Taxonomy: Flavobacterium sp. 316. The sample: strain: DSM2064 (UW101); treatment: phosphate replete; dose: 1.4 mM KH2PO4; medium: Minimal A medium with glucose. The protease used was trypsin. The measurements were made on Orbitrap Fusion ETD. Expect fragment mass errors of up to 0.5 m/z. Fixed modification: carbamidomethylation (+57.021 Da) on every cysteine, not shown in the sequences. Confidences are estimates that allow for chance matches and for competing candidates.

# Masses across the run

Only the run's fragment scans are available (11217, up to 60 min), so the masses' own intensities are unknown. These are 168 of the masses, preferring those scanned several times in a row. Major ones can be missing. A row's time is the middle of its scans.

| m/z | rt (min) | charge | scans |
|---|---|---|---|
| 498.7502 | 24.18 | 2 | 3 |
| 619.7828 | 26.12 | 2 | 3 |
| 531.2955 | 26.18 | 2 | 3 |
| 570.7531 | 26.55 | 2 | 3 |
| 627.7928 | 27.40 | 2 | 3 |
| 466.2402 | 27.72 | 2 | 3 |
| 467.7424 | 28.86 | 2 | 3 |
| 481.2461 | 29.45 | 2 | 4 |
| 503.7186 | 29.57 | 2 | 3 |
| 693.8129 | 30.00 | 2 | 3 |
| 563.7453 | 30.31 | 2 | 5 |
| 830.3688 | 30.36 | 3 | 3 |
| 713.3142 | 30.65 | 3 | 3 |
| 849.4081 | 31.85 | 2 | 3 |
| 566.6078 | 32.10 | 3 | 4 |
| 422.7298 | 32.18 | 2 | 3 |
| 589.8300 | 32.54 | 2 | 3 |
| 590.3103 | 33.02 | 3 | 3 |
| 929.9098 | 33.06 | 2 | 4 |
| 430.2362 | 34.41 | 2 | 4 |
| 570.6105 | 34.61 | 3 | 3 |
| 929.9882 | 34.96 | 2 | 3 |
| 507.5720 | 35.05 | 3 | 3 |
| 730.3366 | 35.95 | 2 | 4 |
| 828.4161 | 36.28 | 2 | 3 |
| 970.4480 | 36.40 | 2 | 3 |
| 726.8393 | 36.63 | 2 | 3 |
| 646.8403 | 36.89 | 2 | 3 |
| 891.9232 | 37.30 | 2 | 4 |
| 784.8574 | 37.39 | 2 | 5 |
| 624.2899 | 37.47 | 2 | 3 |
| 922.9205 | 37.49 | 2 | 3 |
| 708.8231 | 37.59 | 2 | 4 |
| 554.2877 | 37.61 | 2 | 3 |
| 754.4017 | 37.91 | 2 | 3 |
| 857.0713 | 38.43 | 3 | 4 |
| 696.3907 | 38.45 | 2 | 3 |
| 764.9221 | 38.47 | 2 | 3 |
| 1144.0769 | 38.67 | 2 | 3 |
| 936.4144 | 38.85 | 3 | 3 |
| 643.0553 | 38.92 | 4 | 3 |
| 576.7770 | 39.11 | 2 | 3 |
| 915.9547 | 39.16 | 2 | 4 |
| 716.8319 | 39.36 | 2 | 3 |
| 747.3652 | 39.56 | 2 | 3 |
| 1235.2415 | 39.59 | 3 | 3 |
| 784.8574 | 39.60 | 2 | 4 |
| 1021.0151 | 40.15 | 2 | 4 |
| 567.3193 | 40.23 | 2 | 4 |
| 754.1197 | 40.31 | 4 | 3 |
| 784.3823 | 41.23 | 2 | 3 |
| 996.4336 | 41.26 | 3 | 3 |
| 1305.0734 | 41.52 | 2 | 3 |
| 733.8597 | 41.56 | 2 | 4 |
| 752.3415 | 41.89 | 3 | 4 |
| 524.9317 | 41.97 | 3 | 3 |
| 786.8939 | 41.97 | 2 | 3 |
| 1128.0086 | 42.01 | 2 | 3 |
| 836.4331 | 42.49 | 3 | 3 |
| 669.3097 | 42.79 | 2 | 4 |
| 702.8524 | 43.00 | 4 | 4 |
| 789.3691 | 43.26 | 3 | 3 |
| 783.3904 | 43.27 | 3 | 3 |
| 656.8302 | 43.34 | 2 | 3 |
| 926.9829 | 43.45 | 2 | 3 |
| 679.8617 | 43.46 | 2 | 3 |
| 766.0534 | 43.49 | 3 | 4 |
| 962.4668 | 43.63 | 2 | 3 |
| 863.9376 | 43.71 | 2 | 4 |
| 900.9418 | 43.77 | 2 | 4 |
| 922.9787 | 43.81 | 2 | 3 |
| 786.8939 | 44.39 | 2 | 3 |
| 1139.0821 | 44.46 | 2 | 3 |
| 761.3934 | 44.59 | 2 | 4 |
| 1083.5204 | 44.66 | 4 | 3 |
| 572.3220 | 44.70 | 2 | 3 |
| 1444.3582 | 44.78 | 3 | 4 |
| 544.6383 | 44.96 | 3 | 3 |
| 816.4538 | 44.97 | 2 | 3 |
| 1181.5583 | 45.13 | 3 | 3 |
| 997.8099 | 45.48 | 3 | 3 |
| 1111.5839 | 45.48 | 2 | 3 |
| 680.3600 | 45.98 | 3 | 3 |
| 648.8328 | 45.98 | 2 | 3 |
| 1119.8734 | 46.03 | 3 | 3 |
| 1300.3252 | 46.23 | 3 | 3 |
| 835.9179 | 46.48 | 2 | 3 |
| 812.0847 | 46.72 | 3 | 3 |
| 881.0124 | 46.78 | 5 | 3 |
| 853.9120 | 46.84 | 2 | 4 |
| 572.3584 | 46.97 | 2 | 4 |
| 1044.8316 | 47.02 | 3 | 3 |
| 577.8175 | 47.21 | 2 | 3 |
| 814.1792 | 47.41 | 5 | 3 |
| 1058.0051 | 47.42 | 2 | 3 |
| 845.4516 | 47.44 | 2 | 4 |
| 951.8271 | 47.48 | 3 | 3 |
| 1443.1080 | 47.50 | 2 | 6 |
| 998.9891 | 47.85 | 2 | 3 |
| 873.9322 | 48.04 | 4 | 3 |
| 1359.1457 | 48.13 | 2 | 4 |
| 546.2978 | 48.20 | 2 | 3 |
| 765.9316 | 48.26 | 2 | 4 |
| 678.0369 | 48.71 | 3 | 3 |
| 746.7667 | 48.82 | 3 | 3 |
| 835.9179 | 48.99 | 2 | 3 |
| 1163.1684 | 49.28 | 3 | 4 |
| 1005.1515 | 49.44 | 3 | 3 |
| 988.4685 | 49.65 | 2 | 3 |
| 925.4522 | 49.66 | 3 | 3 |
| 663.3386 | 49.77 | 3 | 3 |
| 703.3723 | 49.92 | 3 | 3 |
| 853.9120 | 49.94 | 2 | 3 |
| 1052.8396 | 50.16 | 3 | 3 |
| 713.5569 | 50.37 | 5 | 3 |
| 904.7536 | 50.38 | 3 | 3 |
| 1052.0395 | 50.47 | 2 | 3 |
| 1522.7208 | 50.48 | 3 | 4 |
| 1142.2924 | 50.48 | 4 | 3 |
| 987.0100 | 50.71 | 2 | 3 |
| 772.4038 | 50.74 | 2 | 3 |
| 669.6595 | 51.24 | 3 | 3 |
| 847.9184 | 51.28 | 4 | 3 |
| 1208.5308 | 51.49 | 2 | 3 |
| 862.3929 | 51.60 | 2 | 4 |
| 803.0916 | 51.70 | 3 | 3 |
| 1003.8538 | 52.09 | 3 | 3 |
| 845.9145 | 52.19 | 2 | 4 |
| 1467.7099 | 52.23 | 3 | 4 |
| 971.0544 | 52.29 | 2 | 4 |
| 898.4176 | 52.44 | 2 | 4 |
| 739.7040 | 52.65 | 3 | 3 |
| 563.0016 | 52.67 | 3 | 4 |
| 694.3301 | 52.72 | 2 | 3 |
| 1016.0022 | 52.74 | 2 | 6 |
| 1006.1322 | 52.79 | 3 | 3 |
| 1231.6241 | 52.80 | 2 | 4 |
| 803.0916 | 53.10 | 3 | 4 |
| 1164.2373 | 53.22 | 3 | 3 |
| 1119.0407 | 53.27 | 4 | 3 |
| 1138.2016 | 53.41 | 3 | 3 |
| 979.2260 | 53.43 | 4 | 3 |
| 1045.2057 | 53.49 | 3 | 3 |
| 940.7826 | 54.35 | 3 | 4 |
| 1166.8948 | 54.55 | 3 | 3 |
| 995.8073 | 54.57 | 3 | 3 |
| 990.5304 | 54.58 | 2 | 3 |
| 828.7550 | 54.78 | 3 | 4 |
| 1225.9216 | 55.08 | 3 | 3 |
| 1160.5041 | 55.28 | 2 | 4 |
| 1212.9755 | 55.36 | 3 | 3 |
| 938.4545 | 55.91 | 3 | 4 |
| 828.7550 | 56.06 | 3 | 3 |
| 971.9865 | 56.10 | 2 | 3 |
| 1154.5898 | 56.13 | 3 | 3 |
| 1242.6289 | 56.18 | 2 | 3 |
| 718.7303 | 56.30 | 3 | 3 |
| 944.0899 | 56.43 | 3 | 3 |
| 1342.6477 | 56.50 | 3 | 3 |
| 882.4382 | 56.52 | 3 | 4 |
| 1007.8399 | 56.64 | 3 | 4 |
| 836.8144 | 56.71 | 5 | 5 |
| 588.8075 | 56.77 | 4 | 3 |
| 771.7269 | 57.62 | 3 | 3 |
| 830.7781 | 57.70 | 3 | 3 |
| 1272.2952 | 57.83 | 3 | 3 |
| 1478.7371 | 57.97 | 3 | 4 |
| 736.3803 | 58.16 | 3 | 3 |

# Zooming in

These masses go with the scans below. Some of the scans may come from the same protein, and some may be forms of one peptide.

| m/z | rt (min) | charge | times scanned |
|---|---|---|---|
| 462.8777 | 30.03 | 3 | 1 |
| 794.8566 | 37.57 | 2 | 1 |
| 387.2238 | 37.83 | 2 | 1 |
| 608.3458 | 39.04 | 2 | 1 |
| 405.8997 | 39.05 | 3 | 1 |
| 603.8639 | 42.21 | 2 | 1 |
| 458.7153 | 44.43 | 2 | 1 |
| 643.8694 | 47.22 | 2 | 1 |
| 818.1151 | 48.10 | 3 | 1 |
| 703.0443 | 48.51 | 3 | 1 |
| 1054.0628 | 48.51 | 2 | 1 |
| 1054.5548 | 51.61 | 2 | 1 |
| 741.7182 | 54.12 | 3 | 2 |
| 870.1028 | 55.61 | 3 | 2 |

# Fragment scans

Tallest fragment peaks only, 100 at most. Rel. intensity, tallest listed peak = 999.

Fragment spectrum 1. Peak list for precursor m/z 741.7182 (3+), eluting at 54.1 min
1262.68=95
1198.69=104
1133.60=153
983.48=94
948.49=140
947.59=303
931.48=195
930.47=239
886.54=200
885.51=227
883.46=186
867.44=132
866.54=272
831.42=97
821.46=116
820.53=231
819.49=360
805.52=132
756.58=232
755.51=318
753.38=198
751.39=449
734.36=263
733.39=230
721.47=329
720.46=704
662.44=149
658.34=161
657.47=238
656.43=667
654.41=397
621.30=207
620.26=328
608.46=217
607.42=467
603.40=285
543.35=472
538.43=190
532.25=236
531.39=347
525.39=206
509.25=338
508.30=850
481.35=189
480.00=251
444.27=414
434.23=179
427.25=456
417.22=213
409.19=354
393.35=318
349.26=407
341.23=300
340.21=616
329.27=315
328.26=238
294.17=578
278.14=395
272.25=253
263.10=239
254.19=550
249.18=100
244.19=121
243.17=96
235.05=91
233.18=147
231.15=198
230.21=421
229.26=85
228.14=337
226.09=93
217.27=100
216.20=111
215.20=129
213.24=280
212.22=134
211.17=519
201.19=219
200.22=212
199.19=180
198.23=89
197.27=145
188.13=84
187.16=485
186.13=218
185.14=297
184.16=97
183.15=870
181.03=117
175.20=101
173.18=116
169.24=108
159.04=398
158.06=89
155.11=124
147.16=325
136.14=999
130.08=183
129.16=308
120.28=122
Best hit: ASIYNAMPIESVQVLVDVM[Oxidation]K
Estimated confidence: 0.99
Fragment matches: y1-H2O at 129.16, Y immonium at 136.14, y1 at 147.16, b2 at 159.04, y3 2+ at 197.27, a3 at 244.19, b3-H2O at 254.19, b3 at 272.25, y2 at 294.17, y3 at 393.35, b4-H2O at 417.22, y4 at 508.30, y4 isotope at 509.25, y5 at 607.42, y5 isotope at 608.46, b6 at 620.26, y6 at 720.46, y6 isotope at 721.47, b7-H2O at 733.39, b7-NH3 at 734.36, b7 at 751.39, y7 at 819.49, y7 isotope at 820.53, b8-NH3 at 831.42, y8 at 947.59, y8 isotope at 948.49, y10 at 1133.60, y11 at 1262.68

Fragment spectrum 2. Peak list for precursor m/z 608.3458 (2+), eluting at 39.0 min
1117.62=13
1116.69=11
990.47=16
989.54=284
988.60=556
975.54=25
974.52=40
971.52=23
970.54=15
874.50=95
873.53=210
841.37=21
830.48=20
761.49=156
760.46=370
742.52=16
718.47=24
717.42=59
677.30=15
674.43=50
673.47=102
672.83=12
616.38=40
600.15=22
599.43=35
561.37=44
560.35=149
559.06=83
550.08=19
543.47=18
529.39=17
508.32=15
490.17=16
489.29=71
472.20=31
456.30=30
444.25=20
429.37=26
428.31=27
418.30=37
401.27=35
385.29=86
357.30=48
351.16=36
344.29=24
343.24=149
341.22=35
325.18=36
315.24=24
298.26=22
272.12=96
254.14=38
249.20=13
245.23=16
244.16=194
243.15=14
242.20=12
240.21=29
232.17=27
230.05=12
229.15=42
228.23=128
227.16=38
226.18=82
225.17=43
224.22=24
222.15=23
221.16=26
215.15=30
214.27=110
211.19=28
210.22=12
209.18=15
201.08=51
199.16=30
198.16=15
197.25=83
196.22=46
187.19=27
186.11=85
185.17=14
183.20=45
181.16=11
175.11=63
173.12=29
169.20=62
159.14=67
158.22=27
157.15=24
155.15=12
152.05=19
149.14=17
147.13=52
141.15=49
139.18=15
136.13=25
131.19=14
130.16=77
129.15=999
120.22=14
Best hit: VKDISLAAWGR
Estimated confidence: 0.99
Fragment matches: y1-H2O at 157.15, y1-NH3 at 158.22, W immonium at 159.14, y1 at 175.11, b2-NH3 at 211.19, y2-H2O at 214.27, b2 at 228.23, y2 at 232.17, a3 at 315.24, b3-H2O at 325.18, b3 at 343.24, y3-NH3 at 401.27, y3 at 418.30, b4 at 456.30, y4-NH3 at 472.20, y4 at 489.29, y4 isotope at 490.17, y10 2+ at 559.06, y5 at 560.35, y5 isotope at 561.37, prec-H2O 2+ at 599.43, y6 at 673.47, y6 isotope at 674.43, y7 at 760.46, y7 isotope at 761.49, y8 at 873.53, y8 isotope at 874.50, y9-NH3 at 971.52, y9 at 988.60, y9 isotope at 989.54

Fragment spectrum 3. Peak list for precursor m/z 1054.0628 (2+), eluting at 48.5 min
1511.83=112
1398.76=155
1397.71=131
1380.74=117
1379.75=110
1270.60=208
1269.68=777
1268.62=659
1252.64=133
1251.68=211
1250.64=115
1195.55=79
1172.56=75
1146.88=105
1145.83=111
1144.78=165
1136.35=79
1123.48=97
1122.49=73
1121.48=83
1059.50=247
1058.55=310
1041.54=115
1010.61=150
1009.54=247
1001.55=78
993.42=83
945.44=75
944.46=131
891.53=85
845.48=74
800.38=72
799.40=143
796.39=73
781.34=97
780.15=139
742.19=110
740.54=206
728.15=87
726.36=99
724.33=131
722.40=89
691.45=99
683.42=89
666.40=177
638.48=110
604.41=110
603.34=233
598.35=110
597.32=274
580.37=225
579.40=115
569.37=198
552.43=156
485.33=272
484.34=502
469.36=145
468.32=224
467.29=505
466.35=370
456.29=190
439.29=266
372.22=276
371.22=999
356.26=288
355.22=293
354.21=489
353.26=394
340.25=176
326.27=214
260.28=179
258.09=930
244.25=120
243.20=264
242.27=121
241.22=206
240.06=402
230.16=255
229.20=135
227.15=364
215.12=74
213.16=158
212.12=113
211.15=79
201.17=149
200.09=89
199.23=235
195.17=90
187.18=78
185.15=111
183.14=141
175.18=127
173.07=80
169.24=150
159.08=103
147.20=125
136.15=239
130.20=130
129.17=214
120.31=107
Best hit: QEILLLEPIGGGFHNGGDLK
Estimated confidence: 0.99
Fragment matches: y1-H2O at 129.17, y1 at 147.20, a2 at 230.16, b2-H2O at 240.06, y2-NH3 at 243.20, b2 at 258.09, y2 at 260.28, b3-H2O at 353.26, b3-NH3 at 354.21, b3 at 371.22, b3 isotope at 372.22, a4 at 456.29, b4-H2O at 466.35, b4-NH3 at 467.29, b4 at 484.34, a5 at 569.37, b5-H2O at 579.40, b5-NH3 at 580.37, b5 at 597.32, b5 isotope at 598.35, y6 at 603.34, y6 isotope at 604.41, y7-H2O at 722.40, y7 at 740.54, y9 at 944.46, y9 isotope at 945.44, y10 at 1001.55, y11-NH3 at 1041.54, y11 at 1058.55, y11 isotope at 1059.50, y13-H2O at 1250.64, y13 at 1268.62, y14 at 1397.71

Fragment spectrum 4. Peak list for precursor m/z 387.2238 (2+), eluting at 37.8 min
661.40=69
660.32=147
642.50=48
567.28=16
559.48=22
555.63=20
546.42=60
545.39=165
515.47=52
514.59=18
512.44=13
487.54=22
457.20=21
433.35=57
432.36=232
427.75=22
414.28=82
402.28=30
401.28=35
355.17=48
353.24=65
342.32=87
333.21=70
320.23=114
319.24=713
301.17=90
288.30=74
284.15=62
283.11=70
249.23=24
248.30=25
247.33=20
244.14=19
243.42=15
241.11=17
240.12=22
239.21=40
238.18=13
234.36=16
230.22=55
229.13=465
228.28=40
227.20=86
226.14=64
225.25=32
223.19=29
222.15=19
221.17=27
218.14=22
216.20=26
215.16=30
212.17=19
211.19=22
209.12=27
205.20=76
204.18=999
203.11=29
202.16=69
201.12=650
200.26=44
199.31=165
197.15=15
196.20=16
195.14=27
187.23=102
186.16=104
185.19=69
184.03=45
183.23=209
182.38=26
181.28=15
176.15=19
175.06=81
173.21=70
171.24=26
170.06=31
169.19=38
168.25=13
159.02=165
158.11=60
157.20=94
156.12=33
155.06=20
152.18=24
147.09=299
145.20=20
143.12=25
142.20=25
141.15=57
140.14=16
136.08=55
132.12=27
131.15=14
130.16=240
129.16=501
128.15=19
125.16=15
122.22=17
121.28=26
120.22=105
Best hit: IDLIDGK
Estimated confidence: 0.98
Fragment matches: y1-H2O at 129.16, y1 at 147.09, y2-H2O at 186.16, a2 at 201.12, y2 at 204.18, b2-H2O at 211.19, b2 at 229.13, y3-H2O at 301.17, y3 at 319.24, b3 at 342.32, y4-H2O at 414.28, y4 at 432.36, y4 isotope at 433.35, y5 at 545.39, y5 isotope at 546.42, y6 at 660.32, y6 isotope at 661.40

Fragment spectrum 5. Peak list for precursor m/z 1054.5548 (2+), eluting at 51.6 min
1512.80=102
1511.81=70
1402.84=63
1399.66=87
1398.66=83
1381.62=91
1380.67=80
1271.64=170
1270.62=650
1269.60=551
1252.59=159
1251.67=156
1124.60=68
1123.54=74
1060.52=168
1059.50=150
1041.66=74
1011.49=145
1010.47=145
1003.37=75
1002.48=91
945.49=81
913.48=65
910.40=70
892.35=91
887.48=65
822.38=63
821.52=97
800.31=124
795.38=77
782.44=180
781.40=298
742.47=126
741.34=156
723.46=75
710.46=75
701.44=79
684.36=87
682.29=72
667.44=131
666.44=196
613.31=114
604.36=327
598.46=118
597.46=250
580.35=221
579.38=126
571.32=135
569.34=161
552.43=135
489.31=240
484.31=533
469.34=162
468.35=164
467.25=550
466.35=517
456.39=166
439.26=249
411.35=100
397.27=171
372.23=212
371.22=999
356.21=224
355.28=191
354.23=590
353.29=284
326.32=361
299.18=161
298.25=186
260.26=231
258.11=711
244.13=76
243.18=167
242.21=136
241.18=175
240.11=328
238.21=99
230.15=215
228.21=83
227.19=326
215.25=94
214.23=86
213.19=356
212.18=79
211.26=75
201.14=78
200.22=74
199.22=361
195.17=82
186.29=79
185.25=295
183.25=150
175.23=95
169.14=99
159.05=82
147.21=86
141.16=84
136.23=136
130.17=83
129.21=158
Relative to scan 3, the neutral mass is about 0.98 Da heavier. Shared peaks include scan 3's b2, b3, b4, b5, y1 and y2.
Best hit: QEILLLEPIGGGFHN[Deamidated]GGDLK
Estimated confidence: 0.98
Fragment matches: y1-H2O at 129.21, y1 at 147.21, a2 at 230.15, b2-H2O at 240.11, y2-NH3 at 243.18, b2 at 258.11, y2 at 260.26, b3-H2O at 353.29, b3-NH3 at 354.23, b3-NH3 isotope at 355.28, b3 at 371.22, b3 isotope at 372.23, a4 at 456.39, b4-H2O at 466.35, b4-NH3 at 467.25, b4-NH3 isotope at 468.35, b4 at 484.31, y5 at 489.31, a5 at 569.34, b5-H2O at 579.38, b5-NH3 at 580.35, b5 at 597.46, b5 isotope at 598.46, y6 at 604.36, b6 at 710.46, y7-H2O at 723.46, y7 at 741.34, b7-H2O at 821.52, y9 at 945.49, y10 at 1002.48, y11-H2O at 1041.66, y11 at 1059.50, y13-H2O at 1251.67, y13-NH3 at 1252.59, y13 at 1269.60, y14-H2O at 1380.67, y14 at 1398.66, y14 isotope at 1399.66, y15 at 1511.81

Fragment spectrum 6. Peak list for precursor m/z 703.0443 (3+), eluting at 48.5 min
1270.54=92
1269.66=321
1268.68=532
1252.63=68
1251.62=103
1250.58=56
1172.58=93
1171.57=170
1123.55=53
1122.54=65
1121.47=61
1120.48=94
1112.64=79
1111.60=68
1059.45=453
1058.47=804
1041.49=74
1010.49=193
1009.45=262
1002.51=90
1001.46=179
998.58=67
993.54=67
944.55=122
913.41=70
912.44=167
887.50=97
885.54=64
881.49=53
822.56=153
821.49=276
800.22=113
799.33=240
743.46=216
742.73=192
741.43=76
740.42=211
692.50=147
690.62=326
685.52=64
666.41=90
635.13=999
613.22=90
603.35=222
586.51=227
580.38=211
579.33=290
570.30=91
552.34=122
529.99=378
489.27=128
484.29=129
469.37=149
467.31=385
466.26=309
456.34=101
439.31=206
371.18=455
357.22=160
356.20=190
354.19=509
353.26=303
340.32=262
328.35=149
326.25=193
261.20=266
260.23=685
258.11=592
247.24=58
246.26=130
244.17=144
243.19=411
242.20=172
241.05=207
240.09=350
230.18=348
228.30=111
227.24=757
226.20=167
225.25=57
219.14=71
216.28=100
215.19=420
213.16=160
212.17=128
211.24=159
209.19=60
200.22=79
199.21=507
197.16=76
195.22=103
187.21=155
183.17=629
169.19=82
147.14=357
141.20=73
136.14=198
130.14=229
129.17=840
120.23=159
Same neutral mass as scan 3, at another charge and at about the same time. Shared peaks include scan 3's y1, y2, y6, y7, y9, y10, y11 and y13.
Best hit: QEILLLEPIGGGFHNGGDLK
Estimated confidence: 0.99
Fragment matches: F immonium at 120.23, y1-H2O at 129.17, y1 at 147.14, a2 at 230.18, b2-H2O at 240.09, b2 at 258.11, y2 at 260.23, b3 at 371.18, a4 at 456.34, b4-H2O at 466.26, b4 at 484.29, y5 at 489.27, y11 2+ at 529.99, b5-H2O at 579.33, y12 2+ at 586.51, y6 at 603.35, y13 2+ at 635.13, b6-H2O at 692.50, y7 at 740.42, y7 isotope at 741.43, b7-H2O at 821.49, b7-H2O isotope at 822.56, y8 at 887.50, y9 at 944.55, y10 at 1001.46, y10 isotope at 1002.51, y11-NH3 at 1041.49, y11 at 1058.47, y11 isotope at 1059.45, y12 at 1171.57, y12 isotope at 1172.58, y13-H2O at 1250.58, y13-NH3 at 1251.62, y13-NH3 isotope at 1252.63, y13 at 1268.68, y13 isotope at 1269.66

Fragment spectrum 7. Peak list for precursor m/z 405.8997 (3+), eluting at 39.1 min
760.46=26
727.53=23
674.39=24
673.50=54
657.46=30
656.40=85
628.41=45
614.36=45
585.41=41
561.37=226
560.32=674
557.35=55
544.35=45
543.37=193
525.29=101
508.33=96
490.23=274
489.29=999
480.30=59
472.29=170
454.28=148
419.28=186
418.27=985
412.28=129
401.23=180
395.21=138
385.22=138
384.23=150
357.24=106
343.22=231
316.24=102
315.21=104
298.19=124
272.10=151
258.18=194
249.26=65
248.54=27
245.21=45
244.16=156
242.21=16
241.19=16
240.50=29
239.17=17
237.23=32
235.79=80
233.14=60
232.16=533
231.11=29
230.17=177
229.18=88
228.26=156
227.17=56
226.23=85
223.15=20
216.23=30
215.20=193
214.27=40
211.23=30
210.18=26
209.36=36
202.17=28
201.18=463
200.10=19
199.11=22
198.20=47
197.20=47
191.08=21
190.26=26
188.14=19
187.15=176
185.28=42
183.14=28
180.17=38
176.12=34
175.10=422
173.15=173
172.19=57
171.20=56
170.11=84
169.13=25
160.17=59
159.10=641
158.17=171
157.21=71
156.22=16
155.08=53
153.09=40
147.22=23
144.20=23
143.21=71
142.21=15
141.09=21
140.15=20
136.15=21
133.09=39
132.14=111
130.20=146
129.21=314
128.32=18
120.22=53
Same neutral mass as scan 2, in a different charge state and at about the same time. The peaks in common include scan 2's b3, y1, y2, y3, y4, y5, y6 and y7.
Best hit: VKDISLAAWGR
Estimated confidence: 0.99
Fragment matches: W immonium at 159.10, y1 at 175.10, b2 at 228.26, y2 at 232.16, a3 at 315.21, b3 at 343.22, y3-NH3 at 401.23, y3 at 418.27, y3 isotope at 419.28, y4-NH3 at 472.29, y4 at 489.29, y4 isotope at 490.23, b5-H2O at 525.29, b5 at 543.37, b5 isotope at 544.35, y5 at 560.32, y5 isotope at 561.37, b6 at 656.40, b6 isotope at 657.46, y6 at 673.50, y6 isotope at 674.39, b7 at 727.53, y7 at 760.46

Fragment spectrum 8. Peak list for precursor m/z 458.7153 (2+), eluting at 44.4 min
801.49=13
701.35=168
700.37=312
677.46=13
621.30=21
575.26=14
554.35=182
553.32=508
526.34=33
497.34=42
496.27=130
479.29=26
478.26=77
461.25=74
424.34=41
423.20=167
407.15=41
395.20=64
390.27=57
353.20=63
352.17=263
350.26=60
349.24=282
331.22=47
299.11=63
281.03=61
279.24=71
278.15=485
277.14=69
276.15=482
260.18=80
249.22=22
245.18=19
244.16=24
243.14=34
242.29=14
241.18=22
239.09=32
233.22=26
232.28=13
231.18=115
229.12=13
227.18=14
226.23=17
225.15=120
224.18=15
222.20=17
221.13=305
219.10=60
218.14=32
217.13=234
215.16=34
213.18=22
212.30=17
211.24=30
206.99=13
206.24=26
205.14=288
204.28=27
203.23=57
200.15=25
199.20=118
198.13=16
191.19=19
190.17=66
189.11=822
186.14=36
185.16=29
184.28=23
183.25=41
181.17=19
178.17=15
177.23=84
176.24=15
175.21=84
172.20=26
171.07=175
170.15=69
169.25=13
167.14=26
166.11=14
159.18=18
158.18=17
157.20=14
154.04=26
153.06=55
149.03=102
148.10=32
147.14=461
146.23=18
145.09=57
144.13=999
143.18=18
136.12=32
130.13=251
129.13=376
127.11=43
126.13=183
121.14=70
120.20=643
Best hit: DTFGFAMK
Estimated confidence: 0.99
Fragment matches: F immonium at 120.20, y1-H2O at 129.13, y1 at 147.14, a2 at 189.11, b2-H2O at 199.20, b2 at 217.13, y2-H2O at 260.18, y2 at 278.15, y3-H2O at 331.22, y3 at 349.24, y3 isotope at 350.26, y4 at 496.27, y4 isotope at 497.34, y5 at 553.32, y5 isotope at 554.35, b6-H2O at 621.30, y6 at 700.37, y6 isotope at 701.35

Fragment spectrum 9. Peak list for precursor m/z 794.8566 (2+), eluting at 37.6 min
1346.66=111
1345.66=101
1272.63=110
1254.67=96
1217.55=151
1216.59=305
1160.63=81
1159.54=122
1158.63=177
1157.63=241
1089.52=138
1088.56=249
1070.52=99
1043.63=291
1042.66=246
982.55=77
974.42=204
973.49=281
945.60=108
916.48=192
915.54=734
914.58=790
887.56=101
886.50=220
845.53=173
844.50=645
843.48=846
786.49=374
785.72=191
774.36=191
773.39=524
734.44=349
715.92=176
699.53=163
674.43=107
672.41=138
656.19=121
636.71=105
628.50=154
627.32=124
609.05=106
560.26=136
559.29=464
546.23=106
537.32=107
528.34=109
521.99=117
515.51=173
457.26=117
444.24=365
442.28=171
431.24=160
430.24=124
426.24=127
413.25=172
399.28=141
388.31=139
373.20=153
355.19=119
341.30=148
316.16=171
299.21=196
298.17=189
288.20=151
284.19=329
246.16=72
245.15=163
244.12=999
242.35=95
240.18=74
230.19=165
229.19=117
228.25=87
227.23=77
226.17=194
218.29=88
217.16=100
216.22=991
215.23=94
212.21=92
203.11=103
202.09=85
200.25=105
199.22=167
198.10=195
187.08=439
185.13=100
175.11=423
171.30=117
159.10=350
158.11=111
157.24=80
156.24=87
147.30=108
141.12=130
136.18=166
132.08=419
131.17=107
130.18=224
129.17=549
Best hit: GWEGADSITIDCHK
Estimated confidence: 0.99
Fragment matches: y1-H2O at 129.17, W immonium at 159.10, a2 at 216.22, b2-H2O at 226.17, b2 at 244.12, y2 at 284.19, b3-H2O at 355.19, b3 at 373.20, y3-H2O at 426.24, b4 at 430.24, y3 at 444.24, y4 at 559.29, y4 isotope at 560.26, y11 2+ at 609.05, y5 at 672.41, y6 at 773.39, y6 isotope at 774.36, y7 at 886.50, y7 isotope at 887.56, y8 at 973.49, y8 isotope at 974.42, y9-H2O at 1070.52, y9 at 1088.56, y9 isotope at 1089.52, y10 at 1159.54, y10 isotope at 1160.63, y11 at 1216.59, y11 isotope at 1217.55, y12 at 1345.66

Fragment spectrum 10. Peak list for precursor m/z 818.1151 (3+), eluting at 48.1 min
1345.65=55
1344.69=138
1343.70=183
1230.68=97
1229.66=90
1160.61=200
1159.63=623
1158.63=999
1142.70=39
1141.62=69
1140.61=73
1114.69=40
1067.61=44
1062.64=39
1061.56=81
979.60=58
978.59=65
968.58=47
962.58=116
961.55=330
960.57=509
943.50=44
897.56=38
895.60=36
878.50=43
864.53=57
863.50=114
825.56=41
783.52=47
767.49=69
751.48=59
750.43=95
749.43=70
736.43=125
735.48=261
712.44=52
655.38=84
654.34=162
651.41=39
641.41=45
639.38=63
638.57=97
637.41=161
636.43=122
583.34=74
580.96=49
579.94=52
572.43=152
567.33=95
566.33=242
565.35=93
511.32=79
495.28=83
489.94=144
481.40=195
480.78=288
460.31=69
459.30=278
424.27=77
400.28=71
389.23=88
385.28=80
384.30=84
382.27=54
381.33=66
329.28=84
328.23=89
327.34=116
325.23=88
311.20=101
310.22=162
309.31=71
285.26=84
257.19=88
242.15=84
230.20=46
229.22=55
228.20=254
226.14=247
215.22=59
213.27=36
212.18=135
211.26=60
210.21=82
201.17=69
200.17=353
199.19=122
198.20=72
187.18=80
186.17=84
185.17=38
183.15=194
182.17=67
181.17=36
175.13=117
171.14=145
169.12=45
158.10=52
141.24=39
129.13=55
Best hit: no peptide assigned

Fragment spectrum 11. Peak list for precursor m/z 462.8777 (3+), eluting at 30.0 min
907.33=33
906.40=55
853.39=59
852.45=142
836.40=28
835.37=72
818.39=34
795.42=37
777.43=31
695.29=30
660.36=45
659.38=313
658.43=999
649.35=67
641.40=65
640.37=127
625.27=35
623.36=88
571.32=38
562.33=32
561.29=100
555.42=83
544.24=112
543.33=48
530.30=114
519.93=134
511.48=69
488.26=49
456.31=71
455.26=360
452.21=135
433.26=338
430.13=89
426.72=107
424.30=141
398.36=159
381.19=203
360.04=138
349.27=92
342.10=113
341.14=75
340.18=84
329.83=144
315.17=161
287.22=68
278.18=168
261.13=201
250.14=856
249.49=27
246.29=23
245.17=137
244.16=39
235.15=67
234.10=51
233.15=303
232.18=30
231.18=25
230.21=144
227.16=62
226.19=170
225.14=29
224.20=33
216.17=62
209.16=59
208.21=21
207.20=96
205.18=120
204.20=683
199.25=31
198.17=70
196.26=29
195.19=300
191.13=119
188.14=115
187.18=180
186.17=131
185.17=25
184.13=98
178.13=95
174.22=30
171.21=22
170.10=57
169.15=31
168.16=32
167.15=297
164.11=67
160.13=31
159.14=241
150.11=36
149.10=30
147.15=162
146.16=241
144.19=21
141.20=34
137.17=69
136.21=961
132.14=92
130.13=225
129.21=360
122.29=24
Best hit: NYAWGHPQGGDGK
Estimated confidence: 0.99
Fragment matches: y1-H2O at 129.21, Y immonium at 136.21, y1 at 147.15, W immonium at 159.14, y2-H2O at 186.17, y2-NH3 at 187.18, y2 at 204.20, a2 at 250.14, b2-NH3 at 261.13, b2 at 278.18, y7 2+ at 329.83, b3 at 349.27, y8 2+ at 398.36, y9 2+ at 426.72, y5 at 433.26, y10 2+ at 519.93, y11 2+ at 555.42, y6 at 561.29, y6 isotope at 562.33, y7-H2O at 640.37, y7-H2O isotope at 641.40, y7 at 658.43, y7 isotope at 659.38, y8 at 795.42, y9 at 852.45, y9 isotope at 853.39

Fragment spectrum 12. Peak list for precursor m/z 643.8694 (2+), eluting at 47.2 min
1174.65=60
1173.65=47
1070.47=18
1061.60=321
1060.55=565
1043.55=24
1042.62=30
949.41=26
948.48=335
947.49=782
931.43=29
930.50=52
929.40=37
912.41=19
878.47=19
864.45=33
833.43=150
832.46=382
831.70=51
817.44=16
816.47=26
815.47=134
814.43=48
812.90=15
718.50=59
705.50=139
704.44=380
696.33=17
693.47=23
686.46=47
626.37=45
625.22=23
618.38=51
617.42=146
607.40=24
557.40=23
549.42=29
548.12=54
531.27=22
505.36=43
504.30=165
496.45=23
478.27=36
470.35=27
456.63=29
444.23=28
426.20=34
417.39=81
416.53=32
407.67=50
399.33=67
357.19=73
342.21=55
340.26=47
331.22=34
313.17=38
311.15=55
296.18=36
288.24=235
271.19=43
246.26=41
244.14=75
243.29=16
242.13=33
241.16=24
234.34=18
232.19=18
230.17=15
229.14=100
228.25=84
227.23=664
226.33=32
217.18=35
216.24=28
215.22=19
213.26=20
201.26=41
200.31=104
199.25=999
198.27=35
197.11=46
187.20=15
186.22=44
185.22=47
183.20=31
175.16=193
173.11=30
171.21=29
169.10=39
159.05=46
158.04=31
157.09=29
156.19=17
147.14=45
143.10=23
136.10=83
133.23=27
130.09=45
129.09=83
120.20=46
Best hit: LIIDQSLSEIR
Estimated confidence: 0.65
Also possible: LLIDQSLSEIR 0.30
Fragment matches under the best match: y1-H2O at 157.09, y1 at 175.16, a2 at 199.25, b2 at 227.23, y2-NH3 at 271.19, y2 at 288.24, b3 at 340.26, y3-H2O at 399.33, y3 at 417.39, y4 at 504.30, y4 isotope at 505.36, y5 at 617.42, y5 isotope at 618.38, y6-H2O at 686.46, y6 at 704.44, y6 isotope at 705.50, y7-H2O at 814.43, y7-NH3 at 815.47, y7-NH3 isotope at 816.47, y7 at 832.46, y7 isotope at 833.43, y8-NH3 at 930.50, y8-NH3 isotope at 931.43, y8 at 947.49, y8 isotope at 948.48, y9-H2O at 1042.62, y9 at 1060.55, y9 isotope at 1061.60, y10 at 1173.65

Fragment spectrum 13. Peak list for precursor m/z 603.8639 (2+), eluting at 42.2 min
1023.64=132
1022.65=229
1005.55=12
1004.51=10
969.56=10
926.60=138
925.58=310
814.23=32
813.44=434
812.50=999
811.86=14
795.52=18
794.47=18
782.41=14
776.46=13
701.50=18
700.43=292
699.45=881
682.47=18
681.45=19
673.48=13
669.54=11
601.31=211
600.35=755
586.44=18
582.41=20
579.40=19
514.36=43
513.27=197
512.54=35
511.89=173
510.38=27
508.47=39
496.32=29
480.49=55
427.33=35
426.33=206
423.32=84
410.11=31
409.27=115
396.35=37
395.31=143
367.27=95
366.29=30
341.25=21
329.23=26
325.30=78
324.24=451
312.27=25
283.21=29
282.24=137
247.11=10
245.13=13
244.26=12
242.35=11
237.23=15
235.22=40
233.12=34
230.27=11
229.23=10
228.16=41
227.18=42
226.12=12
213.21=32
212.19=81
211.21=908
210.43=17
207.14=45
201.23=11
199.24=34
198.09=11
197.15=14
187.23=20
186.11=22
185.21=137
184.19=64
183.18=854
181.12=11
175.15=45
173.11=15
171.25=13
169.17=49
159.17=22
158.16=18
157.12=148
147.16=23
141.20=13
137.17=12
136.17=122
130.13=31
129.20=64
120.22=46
Best hit: LAPLIVSSPGPR
Estimated confidence: 0.99
Fragment matches: y1-H2O or a2 at 157.12, y1 at 175.15, b2 at 185.21, b3 at 282.24, y3-NH3 at 312.27, y3 at 329.23, a4 at 367.27, b4 at 395.31, b4 isotope at 396.35, y4-NH3 at 409.27, y4-NH3 isotope at 410.11, y4 at 426.33, y4 isotope at 427.33, a5 at 480.49, y5-NH3 at 496.32, b5 at 508.47, y10 2+ at 511.89, y5 at 513.27, y5 isotope at 514.36, y6 at 600.35, y6 isotope at 601.31, y7 at 699.45, y7 isotope at 700.43, y8 at 812.50, y8 isotope at 813.44, y9 at 925.58, y9 isotope at 926.60, y10 at 1022.65, y10 isotope at 1023.64

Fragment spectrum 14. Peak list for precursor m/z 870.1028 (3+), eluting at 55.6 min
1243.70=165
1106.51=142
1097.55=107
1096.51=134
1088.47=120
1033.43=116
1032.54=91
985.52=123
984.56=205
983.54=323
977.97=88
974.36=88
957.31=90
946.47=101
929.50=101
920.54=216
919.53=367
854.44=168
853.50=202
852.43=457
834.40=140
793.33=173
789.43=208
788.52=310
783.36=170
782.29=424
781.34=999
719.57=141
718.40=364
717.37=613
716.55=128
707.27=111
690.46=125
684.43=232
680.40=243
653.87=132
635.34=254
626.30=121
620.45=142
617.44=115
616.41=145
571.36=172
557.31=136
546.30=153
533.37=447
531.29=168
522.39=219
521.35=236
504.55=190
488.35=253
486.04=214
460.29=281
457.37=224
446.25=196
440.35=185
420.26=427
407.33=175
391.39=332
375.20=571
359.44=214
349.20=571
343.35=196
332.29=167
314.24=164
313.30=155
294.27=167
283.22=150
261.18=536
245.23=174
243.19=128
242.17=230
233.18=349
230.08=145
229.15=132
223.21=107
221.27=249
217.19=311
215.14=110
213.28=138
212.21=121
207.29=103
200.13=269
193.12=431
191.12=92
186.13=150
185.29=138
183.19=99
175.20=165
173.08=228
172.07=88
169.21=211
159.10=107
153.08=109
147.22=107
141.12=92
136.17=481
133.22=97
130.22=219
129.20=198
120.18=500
Best hit: GYQALFLQGGASTAFLMAPYNLM[Oxidation]K
Estimated confidence: 0.99
Fragment matches: F immonium at 120.18, y1-H2O at 129.20, Y immonium at 136.17, y1 at 147.22, a2 at 193.12, y4 2+ at 261.18, y2 at 294.27, b3 at 349.20, y6 2+ at 391.39, y3 at 407.33, b4 at 420.26, y4 at 521.35, b5 at 533.37, b6 at 680.40, y5 at 684.43, y6 at 781.34, y6 isotope at 782.29, y7 at 852.43, y7 isotope at 853.50, y8 at 983.54, y8 isotope at 984.56, y9 at 1096.51, y9 isotope at 1097.55, y10 at 1243.70

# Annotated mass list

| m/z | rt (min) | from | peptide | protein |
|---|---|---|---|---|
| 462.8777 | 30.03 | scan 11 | NYAWGHPQGGDGK | Soluble aldose sugar dehydrogenase YliI (A0AAC9GK20) |
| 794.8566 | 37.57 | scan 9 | GWEGADSITIDCHK | ddc |
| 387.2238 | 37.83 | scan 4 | IDLIDGK | Nicotinamide phosphoribosyltransferase (A0AAC9GJ76) |
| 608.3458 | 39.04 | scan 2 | VKDISLAAWGR | ahcY |
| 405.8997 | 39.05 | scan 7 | VKDISLAAWGR | ahcY |
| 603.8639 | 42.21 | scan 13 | LAPLIVSSPGPR | ddc |
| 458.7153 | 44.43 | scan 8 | DTFGFAMK | Nicotinamide phosphoribosyltransferase (A0AAC9GJ76) |
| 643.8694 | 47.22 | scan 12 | LIIDQSLSEIR (I or L uncertain) | a variant or close relative of Nicotinamide phosphoribosyltransferase (A0AAC9GJ76) |
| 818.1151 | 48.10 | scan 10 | unassigned | - |
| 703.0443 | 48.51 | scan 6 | QEILLLEPIGGGFHNGGDLK | a variant or close relative of Soluble aldose sugar dehydrogenase YliI (A0AAC9GK20) |
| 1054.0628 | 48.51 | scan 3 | QEILLLEPIGGGFHNGGDLK | a variant or close relative of Soluble aldose sugar dehydrogenase YliI (A0AAC9GK20) |
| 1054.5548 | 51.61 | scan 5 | QEILLLEPIGGGFHN[Deamidated]GGDLK | a variant or close relative of Soluble aldose sugar dehydrogenase YliI (A0AAC9GK20) |
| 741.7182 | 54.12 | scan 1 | ASIYNAMPIESVQVLVDVM[Oxidation]K | serC |
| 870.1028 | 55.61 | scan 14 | GYQALFLQGGASTAFLMAPYNLM[Oxidation]K | serC |

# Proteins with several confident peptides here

- Scans 1 and 14: 2 peptides of Phosphoserine aminotransferase (serC, A0A444VUA8, Flavobacterium anhuiense). These scans cover residues 66-89 and 331-350 of its 356 residues.
- Scans 3, 5, 6 and 11: 2 peptides of Soluble aldose sugar dehydrogenase YliI (yliI_2, A0AAC9GK20, Flavobacterium anhuiense) or of its close relatives.
- Scans 4, 8 and 12: 3 peptides of Nicotinamide phosphoribosyltransferase (BB050_01815, A0AAC9GJ76, Flavobacterium anhuiense) or of its close relatives.
- Scans 9 and 13: 2 peptides of Glutamate or tyrosine decarboxylase (ddc, A0AAC9CYF5, Flavobacterium anhuiense). These scans cover residues 65-76 and 282-295 of its 466 residues.